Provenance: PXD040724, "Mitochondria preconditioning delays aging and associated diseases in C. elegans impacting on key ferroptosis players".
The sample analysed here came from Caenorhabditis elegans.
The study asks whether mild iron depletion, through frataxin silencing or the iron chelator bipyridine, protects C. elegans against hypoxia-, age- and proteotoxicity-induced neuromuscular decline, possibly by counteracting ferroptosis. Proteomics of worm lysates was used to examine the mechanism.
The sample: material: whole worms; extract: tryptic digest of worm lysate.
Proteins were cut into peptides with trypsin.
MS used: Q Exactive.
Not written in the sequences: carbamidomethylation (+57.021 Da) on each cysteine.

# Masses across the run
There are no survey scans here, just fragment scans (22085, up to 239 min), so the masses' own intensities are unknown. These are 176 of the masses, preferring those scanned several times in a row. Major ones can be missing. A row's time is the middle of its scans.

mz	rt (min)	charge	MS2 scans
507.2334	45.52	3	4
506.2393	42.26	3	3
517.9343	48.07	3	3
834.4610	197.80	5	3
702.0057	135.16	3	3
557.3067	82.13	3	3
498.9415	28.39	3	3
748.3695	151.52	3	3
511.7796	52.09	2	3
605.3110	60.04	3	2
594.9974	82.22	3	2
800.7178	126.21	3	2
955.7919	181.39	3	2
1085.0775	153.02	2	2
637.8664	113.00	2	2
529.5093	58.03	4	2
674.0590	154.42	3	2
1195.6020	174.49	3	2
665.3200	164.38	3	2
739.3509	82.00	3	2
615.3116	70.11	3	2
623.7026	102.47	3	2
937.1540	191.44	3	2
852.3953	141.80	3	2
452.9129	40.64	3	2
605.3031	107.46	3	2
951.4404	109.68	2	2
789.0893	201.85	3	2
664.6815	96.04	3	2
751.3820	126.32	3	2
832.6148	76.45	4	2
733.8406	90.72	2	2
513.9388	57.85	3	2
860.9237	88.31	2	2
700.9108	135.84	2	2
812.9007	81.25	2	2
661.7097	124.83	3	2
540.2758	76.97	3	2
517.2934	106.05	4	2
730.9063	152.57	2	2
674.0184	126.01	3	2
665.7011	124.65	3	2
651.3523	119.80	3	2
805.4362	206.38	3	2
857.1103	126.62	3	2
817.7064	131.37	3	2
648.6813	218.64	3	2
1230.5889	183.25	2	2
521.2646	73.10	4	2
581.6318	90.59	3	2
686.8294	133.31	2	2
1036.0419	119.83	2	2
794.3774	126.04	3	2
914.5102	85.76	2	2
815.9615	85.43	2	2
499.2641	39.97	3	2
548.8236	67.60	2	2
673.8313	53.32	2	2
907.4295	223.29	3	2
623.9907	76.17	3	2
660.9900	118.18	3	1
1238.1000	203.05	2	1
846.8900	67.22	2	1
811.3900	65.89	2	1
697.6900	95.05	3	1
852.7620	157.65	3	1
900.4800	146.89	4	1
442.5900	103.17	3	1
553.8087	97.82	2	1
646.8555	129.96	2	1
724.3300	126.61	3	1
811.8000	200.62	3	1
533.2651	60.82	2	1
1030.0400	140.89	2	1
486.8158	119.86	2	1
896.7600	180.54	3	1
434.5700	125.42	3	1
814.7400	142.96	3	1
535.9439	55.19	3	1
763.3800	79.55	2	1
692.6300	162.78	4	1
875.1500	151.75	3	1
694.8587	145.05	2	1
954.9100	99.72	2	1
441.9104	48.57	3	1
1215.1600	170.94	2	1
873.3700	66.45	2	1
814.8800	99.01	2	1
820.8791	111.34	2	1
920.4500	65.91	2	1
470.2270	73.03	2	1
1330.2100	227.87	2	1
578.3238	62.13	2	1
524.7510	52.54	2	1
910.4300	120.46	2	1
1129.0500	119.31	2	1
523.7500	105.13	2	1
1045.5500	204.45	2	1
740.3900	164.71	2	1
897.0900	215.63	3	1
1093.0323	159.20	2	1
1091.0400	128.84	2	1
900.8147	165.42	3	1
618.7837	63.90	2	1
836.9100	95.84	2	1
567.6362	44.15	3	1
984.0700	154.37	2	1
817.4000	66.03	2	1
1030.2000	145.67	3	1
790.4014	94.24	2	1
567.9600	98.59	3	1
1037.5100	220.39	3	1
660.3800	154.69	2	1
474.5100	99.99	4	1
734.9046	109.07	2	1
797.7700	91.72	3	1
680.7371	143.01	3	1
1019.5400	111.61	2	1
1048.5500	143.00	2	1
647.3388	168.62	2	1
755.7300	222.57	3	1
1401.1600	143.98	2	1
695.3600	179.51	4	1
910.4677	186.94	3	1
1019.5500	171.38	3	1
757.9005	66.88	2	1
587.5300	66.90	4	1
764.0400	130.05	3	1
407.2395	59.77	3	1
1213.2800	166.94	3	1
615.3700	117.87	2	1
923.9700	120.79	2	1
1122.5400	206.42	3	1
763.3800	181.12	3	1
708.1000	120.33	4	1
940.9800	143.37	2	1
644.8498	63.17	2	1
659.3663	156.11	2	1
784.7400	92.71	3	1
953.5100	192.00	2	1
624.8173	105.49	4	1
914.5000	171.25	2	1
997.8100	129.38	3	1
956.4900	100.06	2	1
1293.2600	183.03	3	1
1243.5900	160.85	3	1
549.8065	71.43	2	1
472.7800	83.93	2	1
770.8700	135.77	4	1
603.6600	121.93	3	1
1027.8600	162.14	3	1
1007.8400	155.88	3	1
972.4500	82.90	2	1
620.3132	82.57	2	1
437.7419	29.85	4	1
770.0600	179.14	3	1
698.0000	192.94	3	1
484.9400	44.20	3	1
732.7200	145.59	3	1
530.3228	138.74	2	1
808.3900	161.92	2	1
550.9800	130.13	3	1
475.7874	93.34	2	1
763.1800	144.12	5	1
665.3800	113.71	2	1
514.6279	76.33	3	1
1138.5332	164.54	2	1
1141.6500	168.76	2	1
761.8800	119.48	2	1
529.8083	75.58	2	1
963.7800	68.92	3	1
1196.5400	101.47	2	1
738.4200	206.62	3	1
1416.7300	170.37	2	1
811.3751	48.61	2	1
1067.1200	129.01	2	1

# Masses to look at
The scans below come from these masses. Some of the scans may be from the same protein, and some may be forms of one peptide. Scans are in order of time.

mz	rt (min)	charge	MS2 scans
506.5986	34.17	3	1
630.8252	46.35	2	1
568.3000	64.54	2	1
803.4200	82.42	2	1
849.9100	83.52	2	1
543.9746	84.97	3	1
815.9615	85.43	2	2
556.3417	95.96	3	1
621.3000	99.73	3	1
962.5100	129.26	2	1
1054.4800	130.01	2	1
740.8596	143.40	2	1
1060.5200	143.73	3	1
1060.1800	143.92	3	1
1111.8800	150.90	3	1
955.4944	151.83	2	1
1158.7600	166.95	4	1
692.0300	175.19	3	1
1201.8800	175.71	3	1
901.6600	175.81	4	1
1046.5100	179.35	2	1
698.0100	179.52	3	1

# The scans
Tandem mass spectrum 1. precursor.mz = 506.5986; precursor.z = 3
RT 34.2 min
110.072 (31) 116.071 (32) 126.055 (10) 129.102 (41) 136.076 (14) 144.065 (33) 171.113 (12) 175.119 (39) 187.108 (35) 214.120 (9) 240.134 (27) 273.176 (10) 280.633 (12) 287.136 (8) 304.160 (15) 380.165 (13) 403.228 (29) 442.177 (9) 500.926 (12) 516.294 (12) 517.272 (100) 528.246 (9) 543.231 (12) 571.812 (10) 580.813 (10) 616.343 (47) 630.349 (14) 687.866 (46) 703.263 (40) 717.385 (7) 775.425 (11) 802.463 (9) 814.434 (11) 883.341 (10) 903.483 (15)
What each peak is: 273.176 = y4++; 775.425 = y6 +TE; 903.483 = y7 +Q; 516.294 = y8++ +K; 580.813 = y9++ +E; 630.349 = y10++ +V; 687.866 = y11++ +D; 144.065 = b1 +[+42.0106]-T; 129.102 = y1-H2O; 571.812 = y9-H2O++; 116.071 = a1; 500.926 = precursor-NH3+++
Matches:
  [+42.0106]-TDVEKQTEIREK, probability 99%
Protein: Large ribosomal subunit protein uL5A (rpl-11.1, Q94300)
Further peaks fit a co-eluting peptide: NQHYCPTVNVER (3+, m/z 506.24): 175.119 = y1; 304.160 = y2; 380.165 = b3; 403.228 = y3; 517.272 = y4; 543.231 = b4; 616.343 = y5; 703.263 = b5; 717.385 = y6; 814.434 = y7

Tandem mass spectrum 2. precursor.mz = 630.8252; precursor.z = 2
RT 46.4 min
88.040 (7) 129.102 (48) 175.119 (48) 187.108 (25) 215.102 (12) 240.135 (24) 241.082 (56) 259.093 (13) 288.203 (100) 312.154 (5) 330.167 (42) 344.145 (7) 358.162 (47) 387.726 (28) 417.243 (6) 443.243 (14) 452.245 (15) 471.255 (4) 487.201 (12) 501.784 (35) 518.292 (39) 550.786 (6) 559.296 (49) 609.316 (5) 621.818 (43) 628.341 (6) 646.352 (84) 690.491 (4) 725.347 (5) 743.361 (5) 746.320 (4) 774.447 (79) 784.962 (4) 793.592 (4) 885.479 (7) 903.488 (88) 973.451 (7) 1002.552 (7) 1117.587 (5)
Relative to scan 1, this peptide measures about 257.14 Da lighter. Moved by the same mass, divided by the ion's charge: scan 1's y6 to 518.292 (y4 here), y7 to 646.352 (y5 here), y8++ to 387.726 (y6++ here), y9++ to 452.245 (y7++ here), y10++ to 501.784 (y8++ here).
What each peak is: 175.119 = y1 +R; 288.203 = y2 +I; 417.243 = y3 +E; 518.292 = y4 +T; 646.352 = y5 +Q; 774.447 = y6 +K; 387.726 = y6++; 903.488 = y7 +E; 452.245 = y7++; 1002.552 = y8 +V; 501.784 = y8++; 1117.587 = y9 +D; 559.296 = y9++; 259.093 = b2 +[+42.0106]-TD; 358.162 = b3 +V; 487.201 = b4 +E; 743.361 = b6 +KQ; 973.451 = b8 +TE; 628.341 = y5-H2O; 885.479 = y7-H2O; 443.243 = y7-H2O++; 550.786 = y9-NH3++; 241.082 = b2-H2O; 725.347 = b6-H2O; 330.167 = a3; 621.818 = precursor-H2O++; 187.108 = int(DV-CO); 215.102 = int(DV); 344.145 = int(DVE); 88.040 = imm(D)
Matches:
  [+42.0106]-TDVEKQTEIR, probability 99%
Protein: Large ribosomal subunit protein uL5A (rpl-11.1, Q94300)

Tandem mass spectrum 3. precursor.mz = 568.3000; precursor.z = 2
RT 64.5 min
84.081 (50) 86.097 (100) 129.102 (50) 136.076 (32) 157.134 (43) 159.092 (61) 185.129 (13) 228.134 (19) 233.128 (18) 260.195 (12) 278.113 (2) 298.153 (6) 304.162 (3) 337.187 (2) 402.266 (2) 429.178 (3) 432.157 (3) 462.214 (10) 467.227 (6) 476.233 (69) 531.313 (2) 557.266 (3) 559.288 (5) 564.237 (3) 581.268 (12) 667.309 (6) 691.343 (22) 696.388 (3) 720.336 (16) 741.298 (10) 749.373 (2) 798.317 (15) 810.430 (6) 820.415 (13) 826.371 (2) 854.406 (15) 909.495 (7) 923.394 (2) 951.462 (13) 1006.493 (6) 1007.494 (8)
What each peak is: 260.195 = y2 +LK; 402.266 = y4 +AA; 531.313 = y5 +E; 691.343 = y6 +C; 854.406 = y7 +Y; 951.462 = y8 +P; 476.233 = y8++; 185.129 = b2 +AI; 129.102 = y1-H2O; 467.227 = y8-H2O++; 157.134 = a2; 559.288 = precursor-H2O++; 432.157 = int(CEAA); 84.081 = imm(K-NH3); 86.097 = imm(L/I); 136.076 = imm(Y)
Matches:
  AIPYCEAALK, probability 90%
Protein: GILT-like protein F37H8.5 (F37H8.5, O17861)
Further peaks fit a co-eluting peptide: KPEMAYWGCNYER (3+, m/z 568.58): 304.162 = y2; 581.268 = y4; 720.336 = b6; 741.298 = y5; 798.317 = y6

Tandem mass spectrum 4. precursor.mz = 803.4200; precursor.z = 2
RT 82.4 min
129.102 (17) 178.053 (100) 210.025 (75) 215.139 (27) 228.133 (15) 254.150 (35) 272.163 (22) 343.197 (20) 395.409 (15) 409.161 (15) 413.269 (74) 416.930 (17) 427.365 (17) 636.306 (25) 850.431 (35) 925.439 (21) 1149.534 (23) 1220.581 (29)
What each peak is: 636.306 = y5; 850.431 = y7 +TL; 1149.534 = y10 +NNA; 1220.581 = y11 +A; 215.139 = b2 +LT; 272.163 = b3 +G; 129.102 = y1-H2O; 254.150 = b3-H2O; 343.197 = int(TGLA)
Matches:
  LTGLANNATLEMTQK via the M+1 peak, probability 90%
Protein: TUG ubiquitin-like domain-containing protein (asps-1, Q17425)

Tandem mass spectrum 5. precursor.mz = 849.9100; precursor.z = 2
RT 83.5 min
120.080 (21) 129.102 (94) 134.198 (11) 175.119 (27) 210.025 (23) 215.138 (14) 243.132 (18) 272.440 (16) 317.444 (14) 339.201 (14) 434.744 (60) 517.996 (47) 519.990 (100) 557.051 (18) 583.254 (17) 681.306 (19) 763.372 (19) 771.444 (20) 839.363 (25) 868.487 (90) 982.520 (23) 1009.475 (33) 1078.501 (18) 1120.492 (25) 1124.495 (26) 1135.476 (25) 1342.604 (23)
What each peak is: 583.254 = y4; 839.363 = y6 +QQ; 1009.475 = y8 +AV; 1124.495 = y9 +D; 1342.604 = y11 +FA; 129.102 = y1-H2O; 339.201 = b3-H2O; 120.080 = imm(F)
Matches:
  KVEFADAVQQCFEK, probability 90%
Protein: GILT-like protein F37H8.5 (F37H8.5, O17861)

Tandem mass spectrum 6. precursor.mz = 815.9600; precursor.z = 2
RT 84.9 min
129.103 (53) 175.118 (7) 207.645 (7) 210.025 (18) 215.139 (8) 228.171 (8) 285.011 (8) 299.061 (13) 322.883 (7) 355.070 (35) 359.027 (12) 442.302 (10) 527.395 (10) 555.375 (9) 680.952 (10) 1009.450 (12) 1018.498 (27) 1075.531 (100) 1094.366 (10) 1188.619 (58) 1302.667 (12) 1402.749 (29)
What each peak is: 175.118 = y1 +R; 1018.498 = y10; 1075.531 = y11 +G; 1188.619 = y12 +I; 1402.749 = y14 +TI; 228.171 = b2 +KV; 442.302 = b4 +TI; 215.139 = int(TI)
Matches:
  KVTIIGSGNWGSAIAR via the M+1 peak, probability 90%
Protein: Probable glycerol-3-phosphate dehydrogenase 2 (gpdh-2, P34517)

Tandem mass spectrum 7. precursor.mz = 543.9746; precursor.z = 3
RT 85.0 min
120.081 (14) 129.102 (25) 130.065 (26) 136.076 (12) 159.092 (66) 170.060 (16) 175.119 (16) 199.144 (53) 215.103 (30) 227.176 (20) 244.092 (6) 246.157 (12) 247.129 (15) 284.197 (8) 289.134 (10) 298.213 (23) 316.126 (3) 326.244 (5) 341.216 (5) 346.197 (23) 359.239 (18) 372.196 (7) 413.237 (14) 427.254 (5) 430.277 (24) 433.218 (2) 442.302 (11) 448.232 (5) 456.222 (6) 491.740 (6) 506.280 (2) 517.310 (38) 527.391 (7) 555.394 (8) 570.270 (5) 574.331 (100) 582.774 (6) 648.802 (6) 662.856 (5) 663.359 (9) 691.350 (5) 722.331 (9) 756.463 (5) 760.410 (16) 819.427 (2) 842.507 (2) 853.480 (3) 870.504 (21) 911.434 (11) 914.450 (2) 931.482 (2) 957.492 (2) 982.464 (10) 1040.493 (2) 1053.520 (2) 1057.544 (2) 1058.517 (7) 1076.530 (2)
What each peak is: 175.119 = y1 +R; 246.157 = y2 +A; 359.239 = y3 +I; 430.277 = y4 +A; 517.310 = y5 +S; 574.331 = y6 +G; 760.410 = y7 +W; 931.482 = y9 +GN; 442.302 = b4; 756.463 = b8; 870.504 = b9 +N; 372.196 = y7-NH3++; 914.450 = y9-NH3; 341.216 = b7-H2O++; 853.480 = b9-NH3; 842.507 = a9; 227.176 = int(II); 284.197 = int(IIG); 316.126 = int(GSGN); 159.092 = imm(W)
Matches:
  KVTIIGSGNWGSAIAR, probability 99%
Protein: Probable glycerol-3-phosphate dehydrogenase 2 (gpdh-2, P34517)

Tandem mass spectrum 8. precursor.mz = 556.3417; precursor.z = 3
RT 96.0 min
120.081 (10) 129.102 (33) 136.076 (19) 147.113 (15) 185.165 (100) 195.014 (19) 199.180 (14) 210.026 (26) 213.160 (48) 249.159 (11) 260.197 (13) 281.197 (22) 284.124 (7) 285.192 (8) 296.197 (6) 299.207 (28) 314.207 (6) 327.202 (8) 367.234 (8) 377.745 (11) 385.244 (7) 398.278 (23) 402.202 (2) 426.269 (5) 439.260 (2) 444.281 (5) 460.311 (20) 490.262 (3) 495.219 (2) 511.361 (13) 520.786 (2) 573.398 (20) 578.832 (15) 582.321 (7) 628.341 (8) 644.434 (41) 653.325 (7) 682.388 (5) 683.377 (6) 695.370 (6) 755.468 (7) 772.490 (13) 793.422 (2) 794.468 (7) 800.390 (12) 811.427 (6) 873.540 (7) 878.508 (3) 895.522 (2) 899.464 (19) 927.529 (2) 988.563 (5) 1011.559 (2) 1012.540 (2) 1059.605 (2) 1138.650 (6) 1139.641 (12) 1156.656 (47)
What each peak is: 147.113 = y1 +K; 260.197 = y2 +I; 460.311 = y4 +SL; 573.398 = y5 +I; 644.434 = y6 +A; 772.490 = y7 +Q; 873.540 = y8 +T; 988.563 = y9 +D; 1059.605 = y10 +A; 1156.656 = y11 +P; 578.832 = y11++; 213.160 = b2 +LV; 398.278 = b4 +GK; 511.361 = b5 +I; 794.468 = b8 +PAD; 895.522 = b9 +T; 129.102 = y1-H2O; 314.207 = y6-NH3++; 755.468 = y7-NH3; 377.745 = y7-H2O++; 1138.650 = y11-H2O; 1139.641 = y11-NH3; 296.197 = b6-NH3++; 878.508 = b9-NH3; 439.260 = b9-H2O++; 185.165 = a2; 284.124 = int(PAD); 285.192 = int(VGK); 299.207 = int(GKI); 385.244 = int(AISL)
Matches:
  LVGKIPADTQAISLIK, probability 99%
Protein: Probable glycerol-3-phosphate dehydrogenase 2 (gpdh-2, P34517)

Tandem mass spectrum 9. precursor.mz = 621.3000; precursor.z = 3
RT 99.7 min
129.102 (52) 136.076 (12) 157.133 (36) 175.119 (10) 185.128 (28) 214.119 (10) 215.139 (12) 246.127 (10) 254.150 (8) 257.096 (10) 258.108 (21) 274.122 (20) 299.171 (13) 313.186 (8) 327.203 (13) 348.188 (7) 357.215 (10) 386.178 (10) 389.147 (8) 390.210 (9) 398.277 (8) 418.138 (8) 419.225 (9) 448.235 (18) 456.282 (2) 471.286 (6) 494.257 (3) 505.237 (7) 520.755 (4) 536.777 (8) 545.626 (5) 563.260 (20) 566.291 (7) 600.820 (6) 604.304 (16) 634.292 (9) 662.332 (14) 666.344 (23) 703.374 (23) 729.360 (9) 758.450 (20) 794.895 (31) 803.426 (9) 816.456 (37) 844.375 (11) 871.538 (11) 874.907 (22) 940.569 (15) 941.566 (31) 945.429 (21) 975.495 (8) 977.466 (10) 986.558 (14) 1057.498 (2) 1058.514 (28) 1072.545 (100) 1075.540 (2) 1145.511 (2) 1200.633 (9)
What each peak is: 175.119 = y1 +R; 448.235 = y3 +CL; 563.260 = y4 +D; 662.332 = y5 +V; 975.495 = y8 +AEL; 1072.545 = y9 +P; 536.777 = y9++; 1200.633 = y10 +K; 600.820 = y10++; 666.344 = y11++ +M; 794.895 = y14++ +AGE; 874.907 = y15++ +C; 274.122 = b2 +IC; 246.127 = a2; 258.108 = int(AGE); 389.147 = int(DCL); 418.138 = int(CAGE)
Matches:
  ICAGEMKPAELVDCLR, probability 90%
Protein: Probable glycerol-3-phosphate dehydrogenase 2 (gpdh-2, P34517)
Further peaks fit a co-eluting peptide: AILTDYFASKN (2+, m/z 621.82): 185.128 = b2; 348.188 = y3; 419.225 = y4; 566.291 = y5; 729.360 = y6; 945.429 = y8; 1058.514 = y9

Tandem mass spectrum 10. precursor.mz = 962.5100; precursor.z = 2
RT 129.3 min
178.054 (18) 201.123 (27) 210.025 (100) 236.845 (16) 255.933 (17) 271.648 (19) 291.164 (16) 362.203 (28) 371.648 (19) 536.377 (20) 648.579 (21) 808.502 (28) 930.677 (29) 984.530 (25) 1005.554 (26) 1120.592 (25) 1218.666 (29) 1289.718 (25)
What each peak is: 291.164 = y3 +SGK; 362.203 = y4 +A; 1005.554 = y11; 1218.666 = y13 +VN; 1289.718 = y14 +A
Matches:
  YTGAELAVNSLSSLGVASGK, probability 90%
Protein: TUG ubiquitin-like domain-containing protein (asps-1, Q17425)

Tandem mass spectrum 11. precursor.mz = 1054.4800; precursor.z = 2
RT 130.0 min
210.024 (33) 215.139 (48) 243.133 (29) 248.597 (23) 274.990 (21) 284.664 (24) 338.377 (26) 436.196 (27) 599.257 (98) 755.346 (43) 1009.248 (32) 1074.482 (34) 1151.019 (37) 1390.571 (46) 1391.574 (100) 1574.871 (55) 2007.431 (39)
What each peak is: 436.196 = y3 +TCR; 599.257 = y4 +Y; 755.346 = y6 +GV; 1390.571 = y12; 215.139 = b2 +LT; 1074.482 = b10-H2O; 243.133 = int(LE)
Matches:
  LTLENFDGSDNFGVYTCR, probability 90%
Protein: NCAM (Neural cell adhesion molecule) homolog (ncam-1, Q8MQ86)

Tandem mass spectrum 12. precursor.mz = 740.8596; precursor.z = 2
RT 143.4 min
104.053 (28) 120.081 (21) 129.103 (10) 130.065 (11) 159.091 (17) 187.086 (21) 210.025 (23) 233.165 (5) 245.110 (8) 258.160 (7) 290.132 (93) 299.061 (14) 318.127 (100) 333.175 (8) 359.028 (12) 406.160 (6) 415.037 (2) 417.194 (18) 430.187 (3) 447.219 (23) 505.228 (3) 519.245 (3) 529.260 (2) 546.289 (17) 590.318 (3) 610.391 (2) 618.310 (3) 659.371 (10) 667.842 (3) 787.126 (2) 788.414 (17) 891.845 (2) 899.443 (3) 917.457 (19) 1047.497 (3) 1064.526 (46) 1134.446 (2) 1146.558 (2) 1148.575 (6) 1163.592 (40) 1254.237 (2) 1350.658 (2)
What each peak is: 333.175 = y3 +GEK; 447.219 = y4 +N; 546.289 = y5 +V; 659.371 = y6 +I; 788.414 = y7 +E; 917.457 = y8 +E; 1064.526 = y9 +F; 1163.592 = y10 +V; 318.127 = b2 +MW; 417.194 = b3 +V; 129.103 = y1-H2O; 529.260 = y5-NH3; 899.443 = y8-H2O; 1047.497 = y9-NH3; 1146.558 = y10-NH3; 290.132 = a2; 406.160 = int(FEE); 505.228 = int(VFEE); 519.245 = int(FEEI); 104.053 = imm(M); 120.081 = imm(F); 159.091 = imm(W)
Matches:
  MWVFEEIVNGEK, probability 99%
Protein: Probable glycerol-3-phosphate dehydrogenase 2 (gpdh-2, P34517)

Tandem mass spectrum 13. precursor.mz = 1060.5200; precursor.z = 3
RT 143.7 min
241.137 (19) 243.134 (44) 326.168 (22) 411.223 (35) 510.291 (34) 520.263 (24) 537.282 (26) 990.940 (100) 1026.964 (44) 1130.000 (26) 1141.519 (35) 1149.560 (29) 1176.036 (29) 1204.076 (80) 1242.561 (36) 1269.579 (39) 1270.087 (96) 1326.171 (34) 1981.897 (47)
What each peak is: 520.263 = y4; 990.940 = y17++; 1204.076 = y22++; 1269.579 = y23++ +M; 243.134 = b2 +IE; 411.223 = b4-H2O; 510.291 = b5-H2O; 326.168 = int(PEV); 1270.087 = y23++ M+1
Matches:
  IEVSVLMGANLAPEVANDNFCEATIGCKR via the M+1 peak, probability 55%
Protein: Probable glycerol-3-phosphate dehydrogenase 2 (gpdh-2, P34517), if the peptide is right

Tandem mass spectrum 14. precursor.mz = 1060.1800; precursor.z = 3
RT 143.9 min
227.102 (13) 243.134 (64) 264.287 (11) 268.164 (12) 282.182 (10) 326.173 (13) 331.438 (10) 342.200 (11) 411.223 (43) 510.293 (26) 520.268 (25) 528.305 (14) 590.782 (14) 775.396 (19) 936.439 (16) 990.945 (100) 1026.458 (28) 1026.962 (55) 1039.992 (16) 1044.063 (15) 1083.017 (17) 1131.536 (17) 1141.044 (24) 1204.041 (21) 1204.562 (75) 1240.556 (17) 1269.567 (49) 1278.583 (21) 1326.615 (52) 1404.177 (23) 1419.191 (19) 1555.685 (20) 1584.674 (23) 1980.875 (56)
What each peak is: 520.268 = y4; 1584.674 = y13; 1980.875 = y17; 990.945 = y17++; 1026.458 = y18++ +A; 1083.017 = y19++ +L; 1204.041 = y22++ +GAN; 1269.567 = y23++ +M; 1419.191 = y26++ +SVL; 243.134 = b2 +IE; 342.200 = b3 +V; 528.305 = b5 +SV; 1131.536 = y20-NH3++; 411.223 = b4-H2O; 510.293 = b5-H2O; 227.102 = int(PE); 282.182 = int(LAP); 1026.962 = y18++ M+1
Matches:
  IEVSVLMGANLAPEVANDNFCEATIGCKR, probability 90%
Protein: Probable glycerol-3-phosphate dehydrogenase 2 (gpdh-2, P34517)

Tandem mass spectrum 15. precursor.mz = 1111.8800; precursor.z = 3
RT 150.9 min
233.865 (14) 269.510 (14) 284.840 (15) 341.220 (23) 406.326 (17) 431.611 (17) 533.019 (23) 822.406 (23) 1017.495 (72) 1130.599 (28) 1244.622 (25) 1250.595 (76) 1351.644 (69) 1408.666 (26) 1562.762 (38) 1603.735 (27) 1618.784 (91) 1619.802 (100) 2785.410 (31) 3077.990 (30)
What each peak is: 822.406 = y6; 1250.595 = y10; 1351.644 = y11 +T; 1017.495 = b9; 1244.622 = b11 +LN; 341.220 = int(LLN)
Matches:
  SMAEVEKELLNGQSAQGPLTAEEVYLMMHK, probability 60%
Protein: Probable glycerol-3-phosphate dehydrogenase 2 (gpdh-2, P34517), if the peptide is right

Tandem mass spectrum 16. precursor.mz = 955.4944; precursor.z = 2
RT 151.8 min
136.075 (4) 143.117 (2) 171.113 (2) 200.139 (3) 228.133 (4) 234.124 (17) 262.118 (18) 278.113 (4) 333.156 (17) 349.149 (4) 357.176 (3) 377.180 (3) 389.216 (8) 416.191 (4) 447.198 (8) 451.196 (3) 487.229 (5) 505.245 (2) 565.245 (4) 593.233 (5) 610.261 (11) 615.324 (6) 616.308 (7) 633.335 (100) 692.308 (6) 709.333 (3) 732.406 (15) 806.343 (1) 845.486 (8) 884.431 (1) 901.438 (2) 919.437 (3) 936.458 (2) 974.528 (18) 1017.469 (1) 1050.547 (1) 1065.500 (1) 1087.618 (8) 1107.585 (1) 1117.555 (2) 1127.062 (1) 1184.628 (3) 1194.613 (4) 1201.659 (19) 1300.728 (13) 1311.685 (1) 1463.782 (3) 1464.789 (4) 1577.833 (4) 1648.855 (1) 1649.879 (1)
What each peak is: 389.216 = y4; 633.335 = y6 +PF; 732.406 = y7 +V; 845.486 = y8 +L; 974.528 = y9 +E; 1087.618 = y10 +I; 1201.659 = y11 +N; 1300.728 = y12 +V; 1463.782 = y13 +Y; 1577.833 = y14 +N; 1648.855 = y15 +A; 262.118 = b2 +NF; 333.156 = b3 +A; 447.198 = b4 +N; 610.261 = b5 +Y; 709.333 = b6 +V; 936.458 = b8 +NI; 1065.500 = b9 +E; 200.139 = y2-H2O; 616.308 = y6-NH3; 1184.628 = y11-NH3; 593.233 = b5-NH3; 692.308 = b6-NH3; 806.343 = b7-NH3; 919.437 = b8-NH3; 234.124 = a2; 228.133 = int(NI); 278.113 = int(NY); 349.149 = int(ANY); 357.176 = int(NIE); 377.180 = int(NYV); 416.191 = int(PFGN); 487.229 = int(PFGNA); 136.075 = imm(Y); 1464.789 = y13 M+1
Matches:
  NFANYVNIELVPFGNAK, probability 99%
Protein: GILT-like protein F37H8.5 (F37H8.5, O17861)

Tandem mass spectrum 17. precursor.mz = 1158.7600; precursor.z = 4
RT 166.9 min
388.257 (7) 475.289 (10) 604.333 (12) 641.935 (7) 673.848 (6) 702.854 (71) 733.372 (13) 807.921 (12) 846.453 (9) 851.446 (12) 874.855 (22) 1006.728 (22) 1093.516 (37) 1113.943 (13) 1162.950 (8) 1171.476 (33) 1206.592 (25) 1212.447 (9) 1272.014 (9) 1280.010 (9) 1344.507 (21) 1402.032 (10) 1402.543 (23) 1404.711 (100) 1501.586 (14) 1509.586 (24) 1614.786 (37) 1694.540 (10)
What each peak is: 388.257 = y3 +LQK; 475.289 = y4 +S; 604.333 = y5 +E; 733.372 = y6 +E; 846.453 = y7 +I; 1093.516 = y9 +SC; 1206.592 = y10 +L; 1404.711 = y12 +PT; 702.854 = y12++; 807.921 = y14++ +PL; 851.446 = y15++ +S; 1344.507 = b11; 874.855 = b14++ +KFE; 1280.010 = b21++; 1212.447 = b10-H2O
Matches:
  CQHGEEECSINKFEGCFIDSMQDQSPLPTLSCIEESLQK via the M+1 peak, probability 50%
  CQHGEEECSINKFEGCFIDSMQ[+0.9840]DQSPLPTLSCIEESLQK, probability 15%
  CQHGEEECSINKFEGCFIDSMQDQ[+0.9840]SPLPTLSCIEESLQK, probability 15%
  CQHGEEECSIN[+0.9840]KFEGCFIDSMQDQSPLPTLSCIEESLQK, probability 5%
The extra dalton could be deamidation or an isotope peak.
Protein: GILT-like protein F37H8.5 (F37H8.5, O17861)

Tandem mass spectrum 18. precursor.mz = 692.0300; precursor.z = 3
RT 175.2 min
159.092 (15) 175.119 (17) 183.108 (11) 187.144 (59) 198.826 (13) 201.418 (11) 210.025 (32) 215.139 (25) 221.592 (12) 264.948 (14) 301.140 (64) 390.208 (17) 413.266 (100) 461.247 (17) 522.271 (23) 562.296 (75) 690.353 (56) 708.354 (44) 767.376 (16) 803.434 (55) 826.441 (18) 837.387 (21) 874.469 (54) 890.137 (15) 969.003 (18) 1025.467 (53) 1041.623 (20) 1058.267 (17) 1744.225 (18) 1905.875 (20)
What each peak is: 175.119 = y1 +R; 390.208 = y4 +SGA; 461.247 = y5 +A; 562.296 = y6 +T; 690.353 = y7 +Q; 803.434 = y8 +I; 874.469 = y9 +A
Matches:
  EAVSENTIIELAIQTASGAR via the M+1 peak, probability 60%
  EAVSEN[+0.9840]TIIELAIQTASGAR, probability 30%
The extra dalton could be deamidation or an isotope peak.
Protein: TUG ubiquitin-like domain-containing protein (asps-1, Q17425)

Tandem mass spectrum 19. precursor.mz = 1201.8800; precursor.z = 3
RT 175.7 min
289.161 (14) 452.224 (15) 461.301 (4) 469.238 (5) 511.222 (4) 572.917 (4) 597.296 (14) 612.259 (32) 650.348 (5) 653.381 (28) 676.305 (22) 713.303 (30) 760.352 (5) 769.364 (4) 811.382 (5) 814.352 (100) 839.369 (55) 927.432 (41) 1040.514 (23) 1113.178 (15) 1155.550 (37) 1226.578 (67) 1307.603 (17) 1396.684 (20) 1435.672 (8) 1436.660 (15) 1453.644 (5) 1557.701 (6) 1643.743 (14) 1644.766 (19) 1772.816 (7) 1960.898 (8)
What each peak is: 289.161 = y3 +GGR; 452.224 = y4 +Y; 612.259 = y5 +C; 713.303 = y6 +T; 814.352 = y7 +T; 927.432 = y8 +I; 1040.514 = y9 +L; 1155.550 = y10 +D; 1226.578 = y11 +A; 1396.684 = y13 +GI; 1643.743 = y15 +SC; 1772.816 = y16 +E; 676.305 = b5; 839.369 = b6 +Y; 1307.603 = b11; 1435.672 = b12 +Q; 760.352 = b13-NH3++; 1436.660 = b25-H2O++; 469.238 = int(PGSNL); 597.296 = int(PGSNLQ)
Matches:
  FVEHYYPGSNLQTFFESCGIADLITTCYGGR via the M+1 peak, probability 70%
  FVEHYYPGSNLQ[+0.9840]TFFESCGIADLITTCYGGR, probability 20%
The extra dalton could be deamidation or an isotope peak.
Protein: Probable glycerol-3-phosphate dehydrogenase 2 (gpdh-2, P34517)

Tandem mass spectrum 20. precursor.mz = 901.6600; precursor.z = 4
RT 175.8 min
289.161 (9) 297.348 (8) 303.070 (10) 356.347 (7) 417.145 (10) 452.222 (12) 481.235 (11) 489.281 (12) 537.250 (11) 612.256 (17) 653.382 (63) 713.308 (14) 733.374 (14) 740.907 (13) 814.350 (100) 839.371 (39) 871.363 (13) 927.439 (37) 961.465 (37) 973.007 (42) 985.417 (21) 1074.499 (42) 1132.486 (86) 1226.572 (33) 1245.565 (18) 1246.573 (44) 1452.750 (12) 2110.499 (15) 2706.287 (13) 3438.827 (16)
What each peak is: 289.161 = y3 +GGR; 452.222 = y4 +Y; 612.256 = y5 +C; 713.308 = y6 +T; 814.350 = y7 +T; 927.439 = y8 +I; 1226.572 = y11 +ADL; 839.371 = b6; 1132.486 = b19++
Matches:
  FVEHYYPGSNLQTFFESCGIADLITTCYGGR via the M+1 peak, probability 65%
  FVEHYYPGSN[+0.9840]LQTFFESCGIADLITTCYGGR, probability 15%
  FVEHYYPGSNLQ[+0.9840]TFFESCGIADLITTCYGGR, probability 5%
The extra dalton could be deamidation or an isotope peak.
Protein: Probable glycerol-3-phosphate dehydrogenase 2 (gpdh-2, P34517)

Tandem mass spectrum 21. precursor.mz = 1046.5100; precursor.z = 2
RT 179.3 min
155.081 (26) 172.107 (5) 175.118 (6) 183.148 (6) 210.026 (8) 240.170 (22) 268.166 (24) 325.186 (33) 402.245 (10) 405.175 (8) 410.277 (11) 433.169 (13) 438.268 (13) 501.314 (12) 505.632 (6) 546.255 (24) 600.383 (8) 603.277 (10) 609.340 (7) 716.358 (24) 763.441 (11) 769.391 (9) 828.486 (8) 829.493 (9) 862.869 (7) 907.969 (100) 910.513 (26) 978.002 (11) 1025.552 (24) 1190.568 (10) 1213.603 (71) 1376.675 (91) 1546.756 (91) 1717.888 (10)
What each peak is: 175.118 = y1 +R; 402.245 = y3 +LN; 501.314 = y4 +V; 600.383 = y5 +V; 763.441 = y6 +Y; 910.513 = y7 +F; 1213.603 = y10 +GMD; 1376.675 = y11 +Y; 433.169 = b4; 546.255 = b5 +I; 603.277 = b6 +G; 716.358 = b7 +I; 405.175 = a4; 155.081 = int(PG); 268.166 = int(PGI); 325.186 = int(PGIG); 438.268 = int(PGIGI)
Matches:
  YDPGIGIYGMDFYVVLNR, probability 99%
Protein: Large ribosomal subunit protein uL5A (rpl-11.1, Q94300)

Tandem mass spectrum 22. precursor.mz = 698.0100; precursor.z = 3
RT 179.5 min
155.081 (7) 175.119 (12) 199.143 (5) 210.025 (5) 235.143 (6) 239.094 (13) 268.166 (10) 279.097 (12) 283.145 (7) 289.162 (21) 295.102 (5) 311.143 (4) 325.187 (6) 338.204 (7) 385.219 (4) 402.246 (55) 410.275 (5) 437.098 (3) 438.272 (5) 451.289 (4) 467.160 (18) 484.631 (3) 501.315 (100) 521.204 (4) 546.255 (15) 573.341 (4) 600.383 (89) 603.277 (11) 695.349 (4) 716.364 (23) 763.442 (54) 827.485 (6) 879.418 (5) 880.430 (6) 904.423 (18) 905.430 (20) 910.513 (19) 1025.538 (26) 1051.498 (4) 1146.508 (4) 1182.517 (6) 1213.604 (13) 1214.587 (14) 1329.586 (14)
The same neutral mass as scan 21, in a different charge state and at about the same time. Recurring here: scan 21's b7, y1, y3, y4, y5, y6, y7 and y10.
What each peak is: 175.119 = y1 +R; 289.162 = y2 +N; 402.246 = y3 +L; 501.315 = y4 +V; 600.383 = y5 +V; 763.442 = y6 +Y; 910.513 = y7 +F; 1025.538 = y8 +D; 1213.604 = y10 +GM; 279.097 = b2 +YD; 546.255 = b5 +PGI; 603.277 = b6 +G; 716.364 = b7 +I; 879.418 = b8 +Y; 1182.517 = b11 +GMD; 1329.586 = b12 +F; 385.219 = y3-NH3; 155.081 = int(PG); 199.143 = int(VV); 268.166 = int(PGI); 325.187 = int(PGIG); 438.272 = int(PGIGI); 467.160 = int(YGMD)
Matches:
  YDPGIGIYGMDFYVVLNR, probability 99%
Protein: Large ribosomal subunit protein uL5A (rpl-11.1, Q94300)

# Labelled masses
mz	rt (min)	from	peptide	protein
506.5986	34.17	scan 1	[+42.0106]-TDVEKQTEIREK	rpl-11.1
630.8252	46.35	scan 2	[+42.0106]-TDVEKQTEIR	rpl-11.1
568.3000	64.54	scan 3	AIPYCEAALK	F37H8.5
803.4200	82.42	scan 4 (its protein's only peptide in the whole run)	LTGLANNATLEMTQK via the M+1 peak	asps-1 (rests on one peptide)
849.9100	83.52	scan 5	KVEFADAVQQCFEK	F37H8.5
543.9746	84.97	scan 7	KVTIIGSGNWGSAIAR	gpdh-2
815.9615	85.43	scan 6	KVTIIGSGNWGSAIAR via the M+1 peak	gpdh-2
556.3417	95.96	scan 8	LVGKIPADTQAISLIK	gpdh-2
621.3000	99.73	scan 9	ICAGEMKPAELVDCLR	gpdh-2
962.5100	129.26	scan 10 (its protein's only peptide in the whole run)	YTGAELAVNSLSSLGVASGK	asps-1 (rests on one peptide)
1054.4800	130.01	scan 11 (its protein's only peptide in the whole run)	LTLENFDGSDNFGVYTCR	ncam-1 (rests on one peptide)
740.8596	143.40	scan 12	MWVFEEIVNGEK	gpdh-2
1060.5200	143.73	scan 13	IEVSVLMGANLAPEVANDNFCEATIGCKR via the M+1 peak (uncertain)	gpdh-2, if the peptide is right
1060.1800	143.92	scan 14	IEVSVLMGANLAPEVANDNFCEATIGCKR	gpdh-2
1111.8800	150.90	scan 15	SMAEVEKELLNGQSAQGPLTAEEVYLMMHK (uncertain)	gpdh-2, if the peptide is right
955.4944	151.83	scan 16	NFANYVNIELVPFGNAK	F37H8.5
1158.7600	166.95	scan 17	CQHGEEECSINKFEGCFIDSMQDQSPLPTLSCIEESLQK via the M+1 peak (uncertain)	F37H8.5
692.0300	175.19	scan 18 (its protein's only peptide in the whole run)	EAVSENTIIELAIQTASGAR via the M+1 peak (uncertain)	asps-1 (rests on one peptide)
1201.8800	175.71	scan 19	FVEHYYPGSNLQTFFESCGIADLITTCYGGR via the M+1 peak (uncertain)	gpdh-2
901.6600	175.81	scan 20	FVEHYYPGSNLQTFFESCGIADLITTCYGGR via the M+1 peak (uncertain)	gpdh-2
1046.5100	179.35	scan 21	YDPGIGIYGMDFYVVLNR	rpl-11.1
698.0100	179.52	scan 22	YDPGIGIYGMDFYVVLNR	rpl-11.1

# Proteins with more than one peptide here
- Scans 1, 2, 21 and 22: 3 peptides of Large ribosomal subunit protein uL5A (rpl-11.1, Q94300). These scans cover residues 2-13 and 126-143 of its 196 residues.
- Scans 3, 5, 16 and 17: 4 peptides of GILT-like protein F37H8.5 (F37H8.5, O17861). These scans cover residues 104-120, 129-181 and 256-265 of its 277 residues.
- Scans 4, 10 and 18: 3 peptides of TUG ubiquitin-like domain-containing protein (asps-1, Q17425). These scans cover residues 60-94 and 138-157 of its 573 residues.
- Scans 6, 7, 8, 9, 12, 14, 19 and 20: 6 peptides of Probable glycerol-3-phosphate dehydrogenase 2 (gpdh-2, P34517). These scans cover residues 37-52, 71-82, 138-153, 185-213, 282-312 and 371-386 of its 392 residues. Scans 13 and 15 may belong here too.